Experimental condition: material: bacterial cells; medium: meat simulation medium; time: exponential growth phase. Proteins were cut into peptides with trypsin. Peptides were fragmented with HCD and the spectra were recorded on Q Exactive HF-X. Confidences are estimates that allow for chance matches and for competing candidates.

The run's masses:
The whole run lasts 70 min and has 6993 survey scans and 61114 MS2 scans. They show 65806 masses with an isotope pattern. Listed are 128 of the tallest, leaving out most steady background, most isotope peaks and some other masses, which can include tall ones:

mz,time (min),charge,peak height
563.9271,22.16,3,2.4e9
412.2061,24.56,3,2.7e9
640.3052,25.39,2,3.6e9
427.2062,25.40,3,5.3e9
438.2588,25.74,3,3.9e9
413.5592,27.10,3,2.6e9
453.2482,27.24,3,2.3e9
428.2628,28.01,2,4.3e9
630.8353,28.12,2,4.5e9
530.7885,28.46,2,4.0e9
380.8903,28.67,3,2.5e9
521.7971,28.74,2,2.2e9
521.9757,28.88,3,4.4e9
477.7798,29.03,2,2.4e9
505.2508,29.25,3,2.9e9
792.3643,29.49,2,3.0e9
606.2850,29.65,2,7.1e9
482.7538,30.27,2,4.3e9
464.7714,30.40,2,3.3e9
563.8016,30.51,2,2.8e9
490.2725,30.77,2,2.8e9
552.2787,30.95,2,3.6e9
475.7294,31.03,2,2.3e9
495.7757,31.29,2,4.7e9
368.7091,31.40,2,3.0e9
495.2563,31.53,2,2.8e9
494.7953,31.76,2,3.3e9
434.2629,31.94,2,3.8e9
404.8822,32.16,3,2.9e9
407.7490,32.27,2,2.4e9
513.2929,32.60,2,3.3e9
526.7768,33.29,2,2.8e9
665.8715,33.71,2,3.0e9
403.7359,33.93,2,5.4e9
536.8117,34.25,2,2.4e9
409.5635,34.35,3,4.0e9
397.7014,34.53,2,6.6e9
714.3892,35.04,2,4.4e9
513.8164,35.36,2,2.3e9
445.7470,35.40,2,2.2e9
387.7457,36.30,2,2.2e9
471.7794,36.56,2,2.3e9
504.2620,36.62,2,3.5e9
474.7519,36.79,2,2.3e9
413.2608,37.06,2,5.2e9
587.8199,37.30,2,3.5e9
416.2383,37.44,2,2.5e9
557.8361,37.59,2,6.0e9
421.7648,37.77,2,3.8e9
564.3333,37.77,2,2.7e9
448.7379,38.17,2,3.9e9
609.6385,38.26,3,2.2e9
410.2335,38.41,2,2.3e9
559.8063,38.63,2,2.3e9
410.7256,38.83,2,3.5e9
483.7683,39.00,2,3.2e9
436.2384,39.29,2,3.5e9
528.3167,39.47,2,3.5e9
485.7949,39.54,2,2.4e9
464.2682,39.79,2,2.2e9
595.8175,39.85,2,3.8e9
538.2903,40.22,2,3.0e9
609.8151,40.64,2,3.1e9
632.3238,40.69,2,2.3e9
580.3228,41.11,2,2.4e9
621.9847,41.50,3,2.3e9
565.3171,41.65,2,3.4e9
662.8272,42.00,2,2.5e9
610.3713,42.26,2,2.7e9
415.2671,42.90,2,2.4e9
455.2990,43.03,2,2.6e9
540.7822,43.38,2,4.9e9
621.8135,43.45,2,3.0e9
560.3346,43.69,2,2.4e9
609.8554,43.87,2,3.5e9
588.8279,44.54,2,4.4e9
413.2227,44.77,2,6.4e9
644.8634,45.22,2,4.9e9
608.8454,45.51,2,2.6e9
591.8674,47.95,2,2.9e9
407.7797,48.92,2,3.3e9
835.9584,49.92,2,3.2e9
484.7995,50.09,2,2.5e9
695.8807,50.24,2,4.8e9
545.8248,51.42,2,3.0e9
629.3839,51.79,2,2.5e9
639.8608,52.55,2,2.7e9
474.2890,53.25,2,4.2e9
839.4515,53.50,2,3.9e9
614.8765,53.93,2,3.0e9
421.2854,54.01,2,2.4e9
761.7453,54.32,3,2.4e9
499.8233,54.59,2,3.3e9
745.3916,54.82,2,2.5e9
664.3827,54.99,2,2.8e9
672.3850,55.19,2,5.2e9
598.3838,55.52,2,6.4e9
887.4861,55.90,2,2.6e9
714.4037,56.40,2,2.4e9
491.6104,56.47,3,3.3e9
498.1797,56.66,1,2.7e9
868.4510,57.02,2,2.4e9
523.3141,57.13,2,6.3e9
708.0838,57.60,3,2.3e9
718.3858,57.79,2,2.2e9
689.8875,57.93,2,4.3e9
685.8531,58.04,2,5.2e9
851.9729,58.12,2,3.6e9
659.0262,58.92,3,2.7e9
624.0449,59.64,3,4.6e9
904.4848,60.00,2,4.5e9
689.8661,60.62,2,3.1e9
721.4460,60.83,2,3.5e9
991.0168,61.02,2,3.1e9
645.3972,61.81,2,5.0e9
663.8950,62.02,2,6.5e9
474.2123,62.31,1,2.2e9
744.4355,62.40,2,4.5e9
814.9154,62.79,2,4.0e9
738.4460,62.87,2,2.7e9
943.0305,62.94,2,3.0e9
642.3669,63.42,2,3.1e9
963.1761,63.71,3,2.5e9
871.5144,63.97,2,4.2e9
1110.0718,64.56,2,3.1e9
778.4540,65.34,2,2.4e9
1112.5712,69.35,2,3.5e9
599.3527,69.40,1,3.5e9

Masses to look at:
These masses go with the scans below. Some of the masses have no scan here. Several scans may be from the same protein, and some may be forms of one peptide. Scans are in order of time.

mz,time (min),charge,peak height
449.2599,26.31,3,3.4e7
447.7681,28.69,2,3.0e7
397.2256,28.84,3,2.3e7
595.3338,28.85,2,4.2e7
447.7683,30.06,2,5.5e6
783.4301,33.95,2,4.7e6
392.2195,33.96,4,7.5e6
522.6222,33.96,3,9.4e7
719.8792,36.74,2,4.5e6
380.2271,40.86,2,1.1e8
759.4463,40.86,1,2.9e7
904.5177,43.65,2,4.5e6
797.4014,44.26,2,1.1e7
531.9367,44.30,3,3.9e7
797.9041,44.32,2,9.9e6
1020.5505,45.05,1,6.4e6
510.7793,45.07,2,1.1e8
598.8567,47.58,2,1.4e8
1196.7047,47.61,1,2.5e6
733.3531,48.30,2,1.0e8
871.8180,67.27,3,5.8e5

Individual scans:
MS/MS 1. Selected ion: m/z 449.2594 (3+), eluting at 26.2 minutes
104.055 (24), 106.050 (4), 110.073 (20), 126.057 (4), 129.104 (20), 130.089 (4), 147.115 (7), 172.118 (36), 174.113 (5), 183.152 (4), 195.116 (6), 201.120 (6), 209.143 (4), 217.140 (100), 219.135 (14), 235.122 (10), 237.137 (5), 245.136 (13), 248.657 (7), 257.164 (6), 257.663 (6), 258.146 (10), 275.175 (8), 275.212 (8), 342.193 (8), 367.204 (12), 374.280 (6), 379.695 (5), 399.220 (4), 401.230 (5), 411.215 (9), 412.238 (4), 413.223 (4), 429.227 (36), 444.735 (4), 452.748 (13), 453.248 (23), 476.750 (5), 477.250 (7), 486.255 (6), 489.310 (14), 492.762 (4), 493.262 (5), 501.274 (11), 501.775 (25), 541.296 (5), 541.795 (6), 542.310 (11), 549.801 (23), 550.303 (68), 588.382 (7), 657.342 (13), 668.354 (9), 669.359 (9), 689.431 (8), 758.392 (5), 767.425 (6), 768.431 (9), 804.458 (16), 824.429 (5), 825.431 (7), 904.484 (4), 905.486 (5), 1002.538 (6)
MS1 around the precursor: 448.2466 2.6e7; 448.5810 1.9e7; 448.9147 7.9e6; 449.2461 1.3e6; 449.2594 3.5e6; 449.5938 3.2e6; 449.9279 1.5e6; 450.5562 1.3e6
Possible identities: {"RGQSIDTVDVKK": 0.99}
Protein: Heme ABC transporter ATP-binding protein (CKN69_12510, A0A2R8A253)
Peak annotations: 147.115 y(1); 275.212 y(2); 374.280 y(3); 489.310 y(4); 588.382 y(5); 689.431 y(6); 804.458 y(7); 342.193 b(3); 429.227 b(4); 542.310 b(5); 657.342 b(6); 758.392 b(7); 379.695 b(7)^2; 129.104 y(1)-18; 130.089 y(1)-17; 411.215 b(4)-18; 401.230 a(4)
Apparently also in the isolation window: MLPPHVANAHQK, charge 3, m/z 448.25; its peaks: 245.136 b(2); 275.175 y(2); 412.238 y(3); 668.354 y(6); 767.425 y(7); 904.484 y(8)

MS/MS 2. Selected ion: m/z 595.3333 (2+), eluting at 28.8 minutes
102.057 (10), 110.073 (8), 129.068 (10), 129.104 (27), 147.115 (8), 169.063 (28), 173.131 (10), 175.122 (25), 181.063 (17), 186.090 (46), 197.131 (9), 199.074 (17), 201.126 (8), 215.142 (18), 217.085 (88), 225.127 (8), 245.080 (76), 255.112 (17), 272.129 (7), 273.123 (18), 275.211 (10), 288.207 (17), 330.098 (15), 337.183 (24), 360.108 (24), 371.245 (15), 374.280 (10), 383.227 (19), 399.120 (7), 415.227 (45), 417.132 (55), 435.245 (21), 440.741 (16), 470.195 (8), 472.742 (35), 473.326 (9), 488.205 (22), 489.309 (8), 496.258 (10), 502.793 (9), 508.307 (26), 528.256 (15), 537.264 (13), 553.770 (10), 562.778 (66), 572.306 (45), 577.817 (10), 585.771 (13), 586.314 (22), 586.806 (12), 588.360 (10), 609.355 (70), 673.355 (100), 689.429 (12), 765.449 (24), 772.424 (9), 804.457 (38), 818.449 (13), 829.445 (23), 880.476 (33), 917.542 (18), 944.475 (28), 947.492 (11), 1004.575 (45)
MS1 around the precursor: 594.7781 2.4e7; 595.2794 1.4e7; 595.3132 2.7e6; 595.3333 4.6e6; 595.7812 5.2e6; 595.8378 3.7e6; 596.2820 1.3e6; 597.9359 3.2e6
Relative to scan 1, this peptide measures about 156.10 Da lighter. The peaks in common include that scan's y(1), y(2), y(3), y(4), y(6) and y(7). Moved by the same mass: scan 1's b(3) to 186.090 (b(2) here), b(4) to 273.123 (b(3) here).
Possible identities: {"GQSIDTVDVKK": 0.99}
Protein: Heme ABC transporter ATP-binding protein (CKN69_12510, A0A2R8A253)
Peak annotations: 147.115 y(1); 275.211 y(2); 374.280 y(3); 489.309 y(4); 689.429 y(6); 804.457 y(7); 917.542 y(8); 1004.575 y(9); 502.793 y(9)^2; 186.090 b(2); 273.123 b(3); 129.104 y(1)-18; 169.063 b(2)-17; 255.112 b(3)-18; 415.227 int TVDV
Apparently also in the isolation window: DEDGVTHM[Oxidation]LR, charge 2, m/z 594.78; its peaks: 175.122 y(1); 245.080 b(2); 288.207 y(2); 360.108 b(3); 417.132 b(4); 435.245 y(3); 572.306 y(4); 673.355 y(5); 772.424 y(6); 829.445 y(7); 944.475 y(8)

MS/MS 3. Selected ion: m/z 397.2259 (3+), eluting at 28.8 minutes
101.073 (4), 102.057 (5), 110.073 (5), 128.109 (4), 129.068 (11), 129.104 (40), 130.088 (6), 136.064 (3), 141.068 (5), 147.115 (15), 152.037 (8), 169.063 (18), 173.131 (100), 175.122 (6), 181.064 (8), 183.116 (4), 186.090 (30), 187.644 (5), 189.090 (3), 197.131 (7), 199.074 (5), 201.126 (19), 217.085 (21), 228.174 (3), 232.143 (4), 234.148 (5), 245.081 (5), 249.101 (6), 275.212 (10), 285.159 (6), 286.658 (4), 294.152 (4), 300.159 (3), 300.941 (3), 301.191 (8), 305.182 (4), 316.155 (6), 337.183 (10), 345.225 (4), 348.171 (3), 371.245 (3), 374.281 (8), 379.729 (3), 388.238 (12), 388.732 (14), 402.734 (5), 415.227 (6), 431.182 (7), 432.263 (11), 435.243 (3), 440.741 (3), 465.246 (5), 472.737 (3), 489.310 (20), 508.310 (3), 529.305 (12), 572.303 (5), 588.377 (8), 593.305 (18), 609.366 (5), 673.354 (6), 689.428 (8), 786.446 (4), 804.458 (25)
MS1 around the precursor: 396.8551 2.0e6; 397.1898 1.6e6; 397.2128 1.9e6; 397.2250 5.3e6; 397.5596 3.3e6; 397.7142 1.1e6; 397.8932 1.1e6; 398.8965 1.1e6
Same neutral mass as scan 2, in a different charge state and at about the same time. The peaks in common include that scan's b(2), y(1), y(2), y(3), y(4), y(6) and y(7).
Possible identities: {"GQSIDTVDVKK": 0.99}
Protein: Heme ABC transporter ATP-binding protein (CKN69_12510, A0A2R8A253)
Peak annotations: 147.115 y(1); 275.212 y(2); 374.281 y(3); 187.644 y(3)^2; 489.310 y(4); 588.377 y(5); 689.428 y(6); 804.458 y(7); 402.734 y(7)^2; 186.090 b(2); 129.104 y(1)-18; 130.088 y(1)-17; 786.446 y(7)-18; 169.063 b(2)-17; 316.155 int SID; 415.227 int TVDV; 431.182 int DTVD; 101.073 imm(Q)

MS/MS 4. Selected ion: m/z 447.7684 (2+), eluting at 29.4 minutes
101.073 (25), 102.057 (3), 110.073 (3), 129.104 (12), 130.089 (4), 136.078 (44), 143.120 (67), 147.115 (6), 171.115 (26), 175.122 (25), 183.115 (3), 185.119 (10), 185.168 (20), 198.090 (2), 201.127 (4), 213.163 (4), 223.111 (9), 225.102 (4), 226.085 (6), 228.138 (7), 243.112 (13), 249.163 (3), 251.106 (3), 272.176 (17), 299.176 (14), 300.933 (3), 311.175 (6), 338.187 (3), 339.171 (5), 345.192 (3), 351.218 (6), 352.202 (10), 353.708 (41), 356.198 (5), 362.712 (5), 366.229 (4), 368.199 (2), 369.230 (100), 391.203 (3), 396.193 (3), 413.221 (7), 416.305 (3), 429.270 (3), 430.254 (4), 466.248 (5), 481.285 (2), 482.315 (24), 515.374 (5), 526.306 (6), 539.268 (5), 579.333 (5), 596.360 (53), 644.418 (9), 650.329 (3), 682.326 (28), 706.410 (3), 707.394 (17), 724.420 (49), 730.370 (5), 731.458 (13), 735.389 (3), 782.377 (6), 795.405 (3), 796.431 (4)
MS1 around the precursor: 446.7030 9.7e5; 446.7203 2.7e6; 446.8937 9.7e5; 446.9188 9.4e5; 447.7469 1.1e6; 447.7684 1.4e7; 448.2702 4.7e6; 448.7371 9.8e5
Possible identities: {"AVQNLPPR": 0.99}
Protein: Heme ABC transporter ATP-binding protein (CKN69_12510, A0A2R8A253)
Peak annotations: 175.122 y(1); 272.176 y(2); 369.230 y(3); 482.315 y(4); 596.360 y(5); 724.420 y(6); 362.712 y(6)^2; 171.115 b(2); 299.176 b(3); 413.221 b(4); 526.306 b(5); 351.218 y(3)-18; 352.202 y(3)-17; 579.333 y(5)-17; 707.394 y(6)-17; 396.193 b(4)-17; 143.120 a(2); 228.138 int VQ; 243.112 int QN; 356.198 int QNL; 101.073 imm(Q)

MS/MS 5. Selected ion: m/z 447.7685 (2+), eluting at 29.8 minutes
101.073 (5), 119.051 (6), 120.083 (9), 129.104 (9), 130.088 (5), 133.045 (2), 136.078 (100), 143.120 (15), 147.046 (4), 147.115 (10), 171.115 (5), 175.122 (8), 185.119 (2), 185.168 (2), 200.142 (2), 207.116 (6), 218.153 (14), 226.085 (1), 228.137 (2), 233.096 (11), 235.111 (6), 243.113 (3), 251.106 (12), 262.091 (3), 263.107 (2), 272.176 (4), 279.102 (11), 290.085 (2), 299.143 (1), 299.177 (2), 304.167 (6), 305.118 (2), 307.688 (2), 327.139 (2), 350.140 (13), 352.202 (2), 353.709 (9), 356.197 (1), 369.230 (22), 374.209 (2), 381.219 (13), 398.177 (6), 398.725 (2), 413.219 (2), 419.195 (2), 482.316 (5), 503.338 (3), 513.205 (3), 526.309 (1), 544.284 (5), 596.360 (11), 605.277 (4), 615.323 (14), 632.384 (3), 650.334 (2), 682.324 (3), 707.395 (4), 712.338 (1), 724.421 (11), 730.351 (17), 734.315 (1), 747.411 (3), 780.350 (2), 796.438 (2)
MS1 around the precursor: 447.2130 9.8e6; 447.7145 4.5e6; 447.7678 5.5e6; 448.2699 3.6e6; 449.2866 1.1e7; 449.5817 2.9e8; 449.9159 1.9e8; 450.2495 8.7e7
The same precursor as scan 4 and at about the same time. Shared peaks include that scan's b(4), b(5), y(1), y(2), y(3), y(4), y(5) and y(6).
Possible identities: {"AVQNLPPR": 0.99}
Protein: Heme ABC transporter ATP-binding protein (CKN69_12510, A0A2R8A253)
Peak annotations: 175.122 y(1); 272.176 y(2); 369.230 y(3); 482.316 y(4); 596.360 y(5); 724.421 y(6); 171.115 b(2); 299.177 b(3); 413.219 b(4); 526.309 b(5); 352.202 y(3)-17; 707.395 y(6)-17; 143.120 a(2); 356.197 int QNL; 101.073 imm(Q)
Apparently also in the isolation window: YDAYYAK, charge 2, m/z 447.21; its peaks: 147.115 y(1); 218.153 y(2); 279.102 b(2); 350.140 b(3); 381.219 y(3); 513.205 b(4); 544.284 y(4); 615.323 y(5); 730.351 y(6)

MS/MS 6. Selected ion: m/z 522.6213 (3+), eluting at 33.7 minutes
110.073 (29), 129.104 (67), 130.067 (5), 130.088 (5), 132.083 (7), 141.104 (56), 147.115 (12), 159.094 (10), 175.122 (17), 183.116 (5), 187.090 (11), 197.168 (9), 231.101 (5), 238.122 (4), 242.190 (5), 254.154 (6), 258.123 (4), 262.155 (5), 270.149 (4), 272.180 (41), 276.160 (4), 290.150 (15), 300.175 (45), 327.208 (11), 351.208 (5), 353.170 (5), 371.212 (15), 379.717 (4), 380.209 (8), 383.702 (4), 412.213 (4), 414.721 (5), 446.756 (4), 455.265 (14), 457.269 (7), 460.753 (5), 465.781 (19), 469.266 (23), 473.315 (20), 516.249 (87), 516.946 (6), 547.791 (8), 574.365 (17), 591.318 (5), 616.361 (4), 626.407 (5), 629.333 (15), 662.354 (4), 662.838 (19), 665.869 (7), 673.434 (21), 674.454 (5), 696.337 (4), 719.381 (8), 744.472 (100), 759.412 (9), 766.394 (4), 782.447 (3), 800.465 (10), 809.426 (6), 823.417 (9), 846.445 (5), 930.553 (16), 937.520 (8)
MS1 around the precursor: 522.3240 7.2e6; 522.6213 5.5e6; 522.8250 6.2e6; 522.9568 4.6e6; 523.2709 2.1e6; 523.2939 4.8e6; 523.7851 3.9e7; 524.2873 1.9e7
Possible identities: {"KITETGLGHIPEDR": 0.99}
Protein: Heme ABC transporter ATP-binding protein (CKN69_12510, A0A2R8A253)
Peak annotations: 175.122 y(1); 290.150 y(2); 516.249 y(4); 629.333 y(5); 766.394 y(6); 383.702 y(6)^2; 823.417 y(7); 412.213 y(7)^2; 547.791 y(10)^2; 662.838 y(12)^2; 719.381 y(13)^2; 242.190 b(2); 800.465 b(8); 937.520 b(9); 469.266 b(9)^2; 782.447 b(8)-18; 460.753 b(9)-17^2; 516.946 p-17^3; 110.073 imm(H)
Apparently also in the isolation window: IWAVTPTKK, charge 2, m/z 522.32; its peaks: 147.115 y(1); 300.175 b(2); 371.212 b(3); 473.315 y(4); 574.365 y(5); 673.434 y(6); 744.472 y(7); 930.553 y(8)

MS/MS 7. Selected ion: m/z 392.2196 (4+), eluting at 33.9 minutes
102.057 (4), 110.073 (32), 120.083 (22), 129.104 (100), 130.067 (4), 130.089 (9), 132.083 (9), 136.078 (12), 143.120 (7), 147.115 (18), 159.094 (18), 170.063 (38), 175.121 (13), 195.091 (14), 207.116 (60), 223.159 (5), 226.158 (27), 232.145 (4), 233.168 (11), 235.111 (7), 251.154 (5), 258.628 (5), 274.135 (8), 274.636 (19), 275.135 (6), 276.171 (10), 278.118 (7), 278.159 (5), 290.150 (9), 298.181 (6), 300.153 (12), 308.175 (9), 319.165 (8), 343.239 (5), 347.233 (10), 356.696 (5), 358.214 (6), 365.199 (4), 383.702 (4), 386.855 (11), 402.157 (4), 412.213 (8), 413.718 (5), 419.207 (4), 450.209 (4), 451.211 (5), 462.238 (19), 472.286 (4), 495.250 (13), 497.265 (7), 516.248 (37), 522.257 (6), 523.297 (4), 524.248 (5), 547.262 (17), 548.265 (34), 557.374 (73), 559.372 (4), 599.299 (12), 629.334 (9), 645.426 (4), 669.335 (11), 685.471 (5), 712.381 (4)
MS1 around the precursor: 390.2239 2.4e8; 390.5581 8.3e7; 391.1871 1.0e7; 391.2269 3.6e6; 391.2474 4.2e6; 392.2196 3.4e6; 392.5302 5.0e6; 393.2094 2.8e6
Same neutral mass as scan 6, in a different charge state and at about the same time. Recurring here: scan 6's y(1), y(2), y(4), y(5), y(6)^2 and y(7)^2.
Possible identities: {"KITETGLGHIPEDR": 0.99}
Protein: Heme ABC transporter ATP-binding protein (CKN69_12510, A0A2R8A253)
Peak annotations: 175.121 y(1); 290.150 y(2); 516.248 y(4); 258.628 y(4)^2; 629.334 y(5); 383.702 y(6)^2; 412.213 y(7)^2; 497.265 y(9)^2; 343.239 b(3); 472.286 b(4); 102.057 imm(E); 110.073 imm(H)

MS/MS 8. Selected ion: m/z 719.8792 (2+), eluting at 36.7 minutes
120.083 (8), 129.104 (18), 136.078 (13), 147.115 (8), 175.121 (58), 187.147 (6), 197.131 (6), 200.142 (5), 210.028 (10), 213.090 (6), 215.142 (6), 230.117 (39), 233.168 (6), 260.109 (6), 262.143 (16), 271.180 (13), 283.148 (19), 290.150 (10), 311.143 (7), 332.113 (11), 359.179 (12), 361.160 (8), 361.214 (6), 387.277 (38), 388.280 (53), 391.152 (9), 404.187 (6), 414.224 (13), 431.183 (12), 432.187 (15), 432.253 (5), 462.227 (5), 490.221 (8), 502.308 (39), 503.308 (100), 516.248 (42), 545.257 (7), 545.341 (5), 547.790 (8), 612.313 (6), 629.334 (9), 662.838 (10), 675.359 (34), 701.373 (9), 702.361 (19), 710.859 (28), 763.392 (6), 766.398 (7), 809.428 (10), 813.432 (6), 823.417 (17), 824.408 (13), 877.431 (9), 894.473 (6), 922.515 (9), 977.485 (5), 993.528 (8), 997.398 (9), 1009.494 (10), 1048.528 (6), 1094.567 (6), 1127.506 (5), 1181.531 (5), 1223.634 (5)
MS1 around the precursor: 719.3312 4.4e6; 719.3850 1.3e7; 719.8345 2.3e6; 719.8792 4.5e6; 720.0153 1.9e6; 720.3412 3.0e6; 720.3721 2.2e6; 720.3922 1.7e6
Possible identities: {"ITETGLGHIPEDR picked at isotope +1": 0.99}
Protein: Heme ABC transporter ATP-binding protein (CKN69_12510, A0A2R8A253)
Peak annotations: 175.121 y(1); 290.150 y(2); 516.248 y(4); 629.334 y(5); 766.398 y(6); 823.417 y(7); 993.528 y(9); 1094.567 y(10); 547.790 y(10)^2; 612.313 y(11)^2; 662.838 y(12)^2; 215.142 b(2); 809.428 b(8); 922.515 b(9); 197.131 b(2)-18; 187.147 a(2)

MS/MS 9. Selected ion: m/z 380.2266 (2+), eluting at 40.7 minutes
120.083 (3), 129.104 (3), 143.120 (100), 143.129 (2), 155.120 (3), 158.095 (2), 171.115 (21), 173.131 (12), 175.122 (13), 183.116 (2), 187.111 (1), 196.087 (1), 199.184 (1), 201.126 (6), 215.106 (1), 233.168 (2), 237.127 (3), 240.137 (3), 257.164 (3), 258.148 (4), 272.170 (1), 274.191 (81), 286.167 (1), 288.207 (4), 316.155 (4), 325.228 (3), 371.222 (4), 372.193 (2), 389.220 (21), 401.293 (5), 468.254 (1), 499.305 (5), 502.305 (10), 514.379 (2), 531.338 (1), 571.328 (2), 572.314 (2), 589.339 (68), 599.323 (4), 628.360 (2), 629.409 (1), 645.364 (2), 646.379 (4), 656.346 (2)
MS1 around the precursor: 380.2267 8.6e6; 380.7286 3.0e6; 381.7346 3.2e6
Possible identities: {"GLSLDVR": 0.90}
Protein: Heme ABC transporter ATP-binding protein (CKN69_12510, A0A2R8A253)
Peak annotations: 175.122 y(1); 274.191 y(2); 389.220 y(3); 502.305 y(4); 589.339 y(5); 171.115 b(2); 258.148 b(3); 158.095 y(1)-17; 257.164 y(2)-17; 372.193 y(3)-17; 571.328 y(5)-18; 572.314 y(5)-17; 286.167 y(5)-18^2; 240.137 b(3)-18; 468.254 b(5)-18; 143.120 a(2); 371.222 p-18^2; 173.131 int LS-28; 183.116 int LS-18; 187.111 int DV-28; 201.126 int LS; 215.106 int DV; 316.155 int SLD

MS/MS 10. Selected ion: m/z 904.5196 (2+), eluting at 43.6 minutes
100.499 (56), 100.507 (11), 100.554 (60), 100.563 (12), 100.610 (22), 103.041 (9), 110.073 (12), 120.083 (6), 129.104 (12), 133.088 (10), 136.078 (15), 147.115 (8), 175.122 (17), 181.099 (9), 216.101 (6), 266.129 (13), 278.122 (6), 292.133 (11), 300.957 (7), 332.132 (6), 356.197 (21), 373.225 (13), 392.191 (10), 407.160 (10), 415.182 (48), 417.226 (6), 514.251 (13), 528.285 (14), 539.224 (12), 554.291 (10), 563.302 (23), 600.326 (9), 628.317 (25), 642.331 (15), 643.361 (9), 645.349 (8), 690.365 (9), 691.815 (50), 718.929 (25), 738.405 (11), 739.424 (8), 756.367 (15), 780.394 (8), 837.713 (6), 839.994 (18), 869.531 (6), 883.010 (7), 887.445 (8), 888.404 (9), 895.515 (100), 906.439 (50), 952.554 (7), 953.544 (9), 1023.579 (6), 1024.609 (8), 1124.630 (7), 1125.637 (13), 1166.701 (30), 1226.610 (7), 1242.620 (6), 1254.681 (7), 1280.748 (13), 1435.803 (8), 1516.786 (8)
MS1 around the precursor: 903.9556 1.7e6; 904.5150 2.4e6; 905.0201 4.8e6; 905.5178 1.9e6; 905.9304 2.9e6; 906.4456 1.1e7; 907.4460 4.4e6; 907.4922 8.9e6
Possible identities: {"ELERNPSLLIAAQPTR": 0.99}
Protein: Heme ABC transporter ATP-binding protein (CKN69_12510, A0A2R8A253)
Peak annotations: 175.122 y(1); 373.225 y(3); 643.361 y(6); 869.531 y(8); 1166.701 y(11); 1280.748 y(12); 718.929 y(13)^2; 839.994 y(15)^2; 528.285 b(4); 642.331 b(5); 1435.803 b(13); 356.197 y(3)-17; 739.424 y(7)-17; 895.515 p-18^2

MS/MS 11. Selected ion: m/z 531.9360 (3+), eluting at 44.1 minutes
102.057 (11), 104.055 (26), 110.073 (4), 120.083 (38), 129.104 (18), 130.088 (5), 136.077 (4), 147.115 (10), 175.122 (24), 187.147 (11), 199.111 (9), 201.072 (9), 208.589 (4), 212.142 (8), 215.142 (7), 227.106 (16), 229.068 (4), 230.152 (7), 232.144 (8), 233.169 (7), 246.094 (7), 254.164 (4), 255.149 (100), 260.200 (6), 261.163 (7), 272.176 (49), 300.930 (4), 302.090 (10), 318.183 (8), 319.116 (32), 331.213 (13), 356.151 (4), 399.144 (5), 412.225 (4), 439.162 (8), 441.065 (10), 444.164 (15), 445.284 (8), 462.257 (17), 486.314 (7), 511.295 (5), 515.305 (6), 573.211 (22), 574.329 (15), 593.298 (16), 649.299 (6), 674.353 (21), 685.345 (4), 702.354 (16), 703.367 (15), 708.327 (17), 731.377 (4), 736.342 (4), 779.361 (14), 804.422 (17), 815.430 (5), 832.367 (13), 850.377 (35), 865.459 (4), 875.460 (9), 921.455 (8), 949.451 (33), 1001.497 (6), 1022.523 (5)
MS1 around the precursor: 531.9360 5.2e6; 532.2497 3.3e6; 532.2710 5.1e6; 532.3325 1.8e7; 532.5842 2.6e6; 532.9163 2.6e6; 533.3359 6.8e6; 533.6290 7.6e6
Possible identities: {"KTSQQELADMMVGR": 0.99}
Protein: Heme ABC transporter ATP-binding protein (CKN69_12510, A0A2R8A253)
Peak annotations: 175.122 y(1); 232.144 y(2); 331.213 y(3); 462.257 y(4); 593.298 y(5); 708.327 y(6); 779.361 y(7); 230.152 b(2); 702.354 b(6); 815.430 b(7); 1001.497 b(9); 212.142 b(2)-18; 674.353 a(6); 102.057 imm(E); 104.055 imm(M)

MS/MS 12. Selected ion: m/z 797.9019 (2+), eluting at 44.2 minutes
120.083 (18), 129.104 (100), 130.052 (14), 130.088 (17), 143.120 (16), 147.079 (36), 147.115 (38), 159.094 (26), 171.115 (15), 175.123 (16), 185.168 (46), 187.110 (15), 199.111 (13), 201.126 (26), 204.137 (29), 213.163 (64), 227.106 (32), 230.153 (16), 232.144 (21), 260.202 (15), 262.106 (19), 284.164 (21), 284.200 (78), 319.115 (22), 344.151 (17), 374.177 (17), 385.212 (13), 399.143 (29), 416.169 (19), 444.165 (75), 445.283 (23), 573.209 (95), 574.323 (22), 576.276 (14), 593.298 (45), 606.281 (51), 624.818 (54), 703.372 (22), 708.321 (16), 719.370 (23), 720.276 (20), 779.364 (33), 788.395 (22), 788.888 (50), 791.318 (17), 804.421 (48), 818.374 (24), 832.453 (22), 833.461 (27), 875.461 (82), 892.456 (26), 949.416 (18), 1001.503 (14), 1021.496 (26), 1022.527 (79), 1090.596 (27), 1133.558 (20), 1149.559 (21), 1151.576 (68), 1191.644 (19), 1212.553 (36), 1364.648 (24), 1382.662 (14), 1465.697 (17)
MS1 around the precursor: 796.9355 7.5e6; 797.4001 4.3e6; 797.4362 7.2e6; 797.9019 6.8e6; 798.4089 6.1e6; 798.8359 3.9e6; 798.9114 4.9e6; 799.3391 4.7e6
Possible identities: {"KTSQQELADMMVGR picked at isotope +1": 0.98}
Protein: Heme ABC transporter ATP-binding protein (CKN69_12510, A0A2R8A253)
Peak annotations: 175.123 y(1); 232.144 y(2); 593.298 y(5); 708.321 y(6); 779.364 y(7); 892.456 y(8); 1021.496 y(9); 1149.559 y(10); 1364.648 y(12); 1465.697 y(13); 230.153 b(2); 1001.503 b(9); 576.276 y(5)-17; 788.395 p-18^2; 788.888 p-17^2

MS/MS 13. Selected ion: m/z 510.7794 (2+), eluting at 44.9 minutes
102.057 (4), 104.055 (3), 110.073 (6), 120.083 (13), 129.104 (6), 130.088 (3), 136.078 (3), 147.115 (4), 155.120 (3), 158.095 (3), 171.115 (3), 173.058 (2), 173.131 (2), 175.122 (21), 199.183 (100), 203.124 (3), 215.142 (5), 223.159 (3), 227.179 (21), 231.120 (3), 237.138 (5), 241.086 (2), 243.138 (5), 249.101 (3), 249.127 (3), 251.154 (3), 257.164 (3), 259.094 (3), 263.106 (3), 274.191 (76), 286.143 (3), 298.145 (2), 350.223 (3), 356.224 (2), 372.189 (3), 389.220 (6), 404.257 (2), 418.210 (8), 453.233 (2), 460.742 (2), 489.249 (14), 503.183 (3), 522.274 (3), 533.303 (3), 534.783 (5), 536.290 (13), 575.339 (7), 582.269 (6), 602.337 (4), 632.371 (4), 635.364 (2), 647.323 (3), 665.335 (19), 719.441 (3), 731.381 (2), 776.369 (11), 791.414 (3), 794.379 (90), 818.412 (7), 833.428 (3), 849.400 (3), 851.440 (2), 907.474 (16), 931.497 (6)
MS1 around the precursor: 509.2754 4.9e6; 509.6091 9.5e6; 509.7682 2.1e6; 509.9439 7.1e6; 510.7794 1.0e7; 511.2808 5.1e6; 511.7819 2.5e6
Possible identities: {"LIEEFDVR": 0.99}
Protein: Heme ABC transporter ATP-binding protein (CKN69_12510, A0A2R8A253)
Peak annotations: 175.122 y(1); 274.191 y(2); 389.220 y(3); 536.290 y(4); 665.335 y(5); 794.379 y(6); 907.474 y(7); 227.179 b(2); 356.224 b(3); 158.095 y(1)-17; 257.164 y(2)-17; 372.189 y(3)-17; 647.323 y(5)-18; 776.369 y(6)-18; 199.183 a(2); 215.142 int IE-28; 243.138 int IE; 263.106 int FD; 102.057 imm(E); 120.083 imm(F)

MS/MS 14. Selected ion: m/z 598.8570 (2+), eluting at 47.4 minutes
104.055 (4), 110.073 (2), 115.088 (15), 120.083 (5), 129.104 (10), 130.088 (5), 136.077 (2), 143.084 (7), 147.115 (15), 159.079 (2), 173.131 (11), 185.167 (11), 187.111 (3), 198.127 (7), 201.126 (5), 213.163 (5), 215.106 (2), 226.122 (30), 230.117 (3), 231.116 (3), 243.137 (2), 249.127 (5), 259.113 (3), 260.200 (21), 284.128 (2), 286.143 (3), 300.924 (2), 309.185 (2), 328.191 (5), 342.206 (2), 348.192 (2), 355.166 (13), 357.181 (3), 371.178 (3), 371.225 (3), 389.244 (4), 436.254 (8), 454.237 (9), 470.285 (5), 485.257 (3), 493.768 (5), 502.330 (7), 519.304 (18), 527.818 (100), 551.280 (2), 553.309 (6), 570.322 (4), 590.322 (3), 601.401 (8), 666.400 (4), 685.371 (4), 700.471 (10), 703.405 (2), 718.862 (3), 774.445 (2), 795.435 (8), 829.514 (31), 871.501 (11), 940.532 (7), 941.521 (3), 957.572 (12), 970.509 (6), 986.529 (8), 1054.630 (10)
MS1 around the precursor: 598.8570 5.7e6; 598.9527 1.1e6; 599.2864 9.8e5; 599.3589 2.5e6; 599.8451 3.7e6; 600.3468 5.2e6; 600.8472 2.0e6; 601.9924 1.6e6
Possible identities: {"AAPQEVVLEIK": 0.99}
Protein: Heme ABC transporter ATP-binding protein (CKN69_12510, A0A2R8A253)
Peak annotations: 147.115 y(1); 260.200 y(2); 389.244 y(3); 502.330 y(4); 601.401 y(5); 700.471 y(6); 829.514 y(7); 957.572 y(8); 1054.630 y(9); 527.818 y(9)^2; 143.084 b(2); 129.104 y(1)-18; 130.088 y(1)-17; 470.285 y(8)-18^2; 519.304 y(9)-17^2; 115.088 a(2); 185.167 int VL-28; 198.127 int PQ-28; 213.163 int VL; 226.122 int PQ; 243.137 int LE; 328.191 int EVV; 342.206 int VLE; 355.166 int PQE; 357.181 int QEV; 454.237 int PQEV; 553.309 int PQEVV

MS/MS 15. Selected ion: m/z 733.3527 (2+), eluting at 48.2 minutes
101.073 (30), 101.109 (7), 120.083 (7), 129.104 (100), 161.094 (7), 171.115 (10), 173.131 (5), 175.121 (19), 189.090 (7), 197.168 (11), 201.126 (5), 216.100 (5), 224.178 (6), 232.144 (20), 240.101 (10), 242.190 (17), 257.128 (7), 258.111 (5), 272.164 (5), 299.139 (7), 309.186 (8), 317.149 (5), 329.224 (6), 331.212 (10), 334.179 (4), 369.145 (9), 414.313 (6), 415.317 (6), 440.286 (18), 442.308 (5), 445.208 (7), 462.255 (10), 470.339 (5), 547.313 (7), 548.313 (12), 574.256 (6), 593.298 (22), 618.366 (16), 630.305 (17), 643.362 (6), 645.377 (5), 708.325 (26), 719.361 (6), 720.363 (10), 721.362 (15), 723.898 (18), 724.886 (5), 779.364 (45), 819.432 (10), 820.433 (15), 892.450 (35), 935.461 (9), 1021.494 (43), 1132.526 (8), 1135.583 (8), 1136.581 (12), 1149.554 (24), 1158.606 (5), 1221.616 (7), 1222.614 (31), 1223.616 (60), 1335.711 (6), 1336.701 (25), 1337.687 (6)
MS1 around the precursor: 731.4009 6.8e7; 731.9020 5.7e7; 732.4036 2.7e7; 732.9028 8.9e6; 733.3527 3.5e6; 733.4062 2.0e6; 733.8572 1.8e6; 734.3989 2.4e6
Compared with scan 11, this peptide measures about 128.10 Da lighter. Recurring here: scan 11's y(1), y(2), y(3), y(4), y(5), y(6) and y(7). Shifted by that mass: that scan's b(6) to 574.256 (b(5) here).
Possible identities: {"TSQQELADMMVGR": 0.99}
Protein: Heme ABC transporter ATP-binding protein (CKN69_12510, A0A2R8A253)
Peak annotations: 175.121 y(1); 232.144 y(2); 331.212 y(3); 462.255 y(4); 593.298 y(5); 708.325 y(6); 779.364 y(7); 892.450 y(8); 1021.494 y(9); 1149.554 y(10); 189.090 b(2); 317.149 b(3); 445.208 b(4); 574.256 b(5); 1132.526 y(10)-17; 630.305 y(11)-18^2; 299.139 b(3)-18; 161.094 a(2); 101.073 imm(Q)

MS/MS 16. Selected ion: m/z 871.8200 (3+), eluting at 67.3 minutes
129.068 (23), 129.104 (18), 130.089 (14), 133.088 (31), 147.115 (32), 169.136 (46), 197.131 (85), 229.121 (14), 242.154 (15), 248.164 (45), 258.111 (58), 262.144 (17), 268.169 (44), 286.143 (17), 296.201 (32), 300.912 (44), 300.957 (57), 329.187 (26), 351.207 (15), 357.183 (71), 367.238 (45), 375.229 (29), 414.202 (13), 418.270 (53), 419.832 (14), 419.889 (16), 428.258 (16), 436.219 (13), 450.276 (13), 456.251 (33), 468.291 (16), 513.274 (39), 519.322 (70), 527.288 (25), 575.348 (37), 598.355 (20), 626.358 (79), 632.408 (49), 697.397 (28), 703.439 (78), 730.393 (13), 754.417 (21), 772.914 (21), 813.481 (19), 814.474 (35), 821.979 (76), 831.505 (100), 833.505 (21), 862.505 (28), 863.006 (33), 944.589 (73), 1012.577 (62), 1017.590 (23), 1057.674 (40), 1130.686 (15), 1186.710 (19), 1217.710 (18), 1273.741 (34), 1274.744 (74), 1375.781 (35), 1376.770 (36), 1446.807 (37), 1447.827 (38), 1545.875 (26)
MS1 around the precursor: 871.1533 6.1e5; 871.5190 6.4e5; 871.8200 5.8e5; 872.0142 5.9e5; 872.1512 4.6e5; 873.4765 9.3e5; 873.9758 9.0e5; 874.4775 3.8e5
Possible identities: {"AGEVVGIAGIDGNGQSELIQAITGLTK picked at isotope +2": 0.90, "AGEVVGIAGIDGN[Deamidated]GQSELIQAITGLTK picked at isotope +1": 0.05}
The 1 Da shift has two readings: isotope or deamidation.
Protein: Heme ABC transporter ATP-binding protein (CKN69_12510, A0A2R8A253)
Peak annotations for the first candidate: 147.115 y(1); 248.164 y(2); 418.270 y(4); 519.322 y(5); 632.408 y(6); 703.439 y(7); 831.505 y(8); 944.589 y(9); 1057.674 y(10); 1186.710 y(11); 1273.741 y(12); 129.068 b(2); 258.111 b(3); 357.183 b(4); 456.251 b(5); 513.274 b(6); 626.358 b(7); 697.397 b(8); 754.417 b(9); 129.104 y(1)-18; 130.089 y(1)-17; 814.474 y(8)-17; 329.187 a(4); 428.258 a(5); 229.121 int EV; 242.154 int IQ; 286.143 int GEV; 1274.744 y(12) 13C

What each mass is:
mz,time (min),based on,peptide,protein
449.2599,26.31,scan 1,RGQSIDTVDVKK,Heme ABC transporter ATP-binding protein (A0A2R8A253)
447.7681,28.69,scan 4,AVQNLPPR,Heme ABC transporter ATP-binding protein (A0A2R8A253)
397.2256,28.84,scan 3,GQSIDTVDVKK,Heme ABC transporter ATP-binding protein (A0A2R8A253)
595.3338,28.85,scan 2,GQSIDTVDVKK,Heme ABC transporter ATP-binding protein (A0A2R8A253)
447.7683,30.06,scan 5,AVQNLPPR,Heme ABC transporter ATP-binding protein (A0A2R8A253)
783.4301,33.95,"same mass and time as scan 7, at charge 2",KITETGLGHIPEDR,Heme ABC transporter ATP-binding protein (A0A2R8A253)
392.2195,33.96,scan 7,KITETGLGHIPEDR,Heme ABC transporter ATP-binding protein (A0A2R8A253)
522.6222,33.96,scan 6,KITETGLGHIPEDR,Heme ABC transporter ATP-binding protein (A0A2R8A253)
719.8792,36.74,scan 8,ITETGLGHIPEDR picked at isotope +1,Heme ABC transporter ATP-binding protein (A0A2R8A253)
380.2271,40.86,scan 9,GLSLDVR,Heme ABC transporter ATP-binding protein (A0A2R8A253)
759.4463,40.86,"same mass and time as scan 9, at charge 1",GLSLDVR,Heme ABC transporter ATP-binding protein (A0A2R8A253)
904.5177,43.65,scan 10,ELERNPSLLIAAQPTR,Heme ABC transporter ATP-binding protein (A0A2R8A253)
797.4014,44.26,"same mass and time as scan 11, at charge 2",KTSQQELADMMVGR,Heme ABC transporter ATP-binding protein (A0A2R8A253)
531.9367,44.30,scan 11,KTSQQELADMMVGR,Heme ABC transporter ATP-binding protein (A0A2R8A253)
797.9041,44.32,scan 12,KTSQQELADMMVGR picked at isotope +1,Heme ABC transporter ATP-binding protein (A0A2R8A253)
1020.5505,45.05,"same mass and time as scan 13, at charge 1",LIEEFDVR,Heme ABC transporter ATP-binding protein (A0A2R8A253)
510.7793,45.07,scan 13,LIEEFDVR,Heme ABC transporter ATP-binding protein (A0A2R8A253)
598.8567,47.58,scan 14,AAPQEVVLEIK,Heme ABC transporter ATP-binding protein (A0A2R8A253)
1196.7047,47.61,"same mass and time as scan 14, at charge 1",AAPQEVVLEIK,Heme ABC transporter ATP-binding protein (A0A2R8A253)
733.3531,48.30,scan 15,TSQQELADMMVGR,Heme ABC transporter ATP-binding protein (A0A2R8A253)
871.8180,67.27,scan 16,AGEVVGIAGIDGNGQSELIQAITGLTK picked at isotope +2,Heme ABC transporter ATP-binding protein (A0A2R8A253)

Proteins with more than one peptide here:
- Scans 1, 2, 3, 4, 5, 6, 7, 8, 9, 10, 11, 12, 13, 14, 15 and 16: 12 peptides of Heme ABC transporter ATP-binding protein (CKN69_12510, A0A2R8A253). These scans cover residues 218-242, 253-263, 278-311, 323-344, 387-394 and 418-433 of its 529 residues.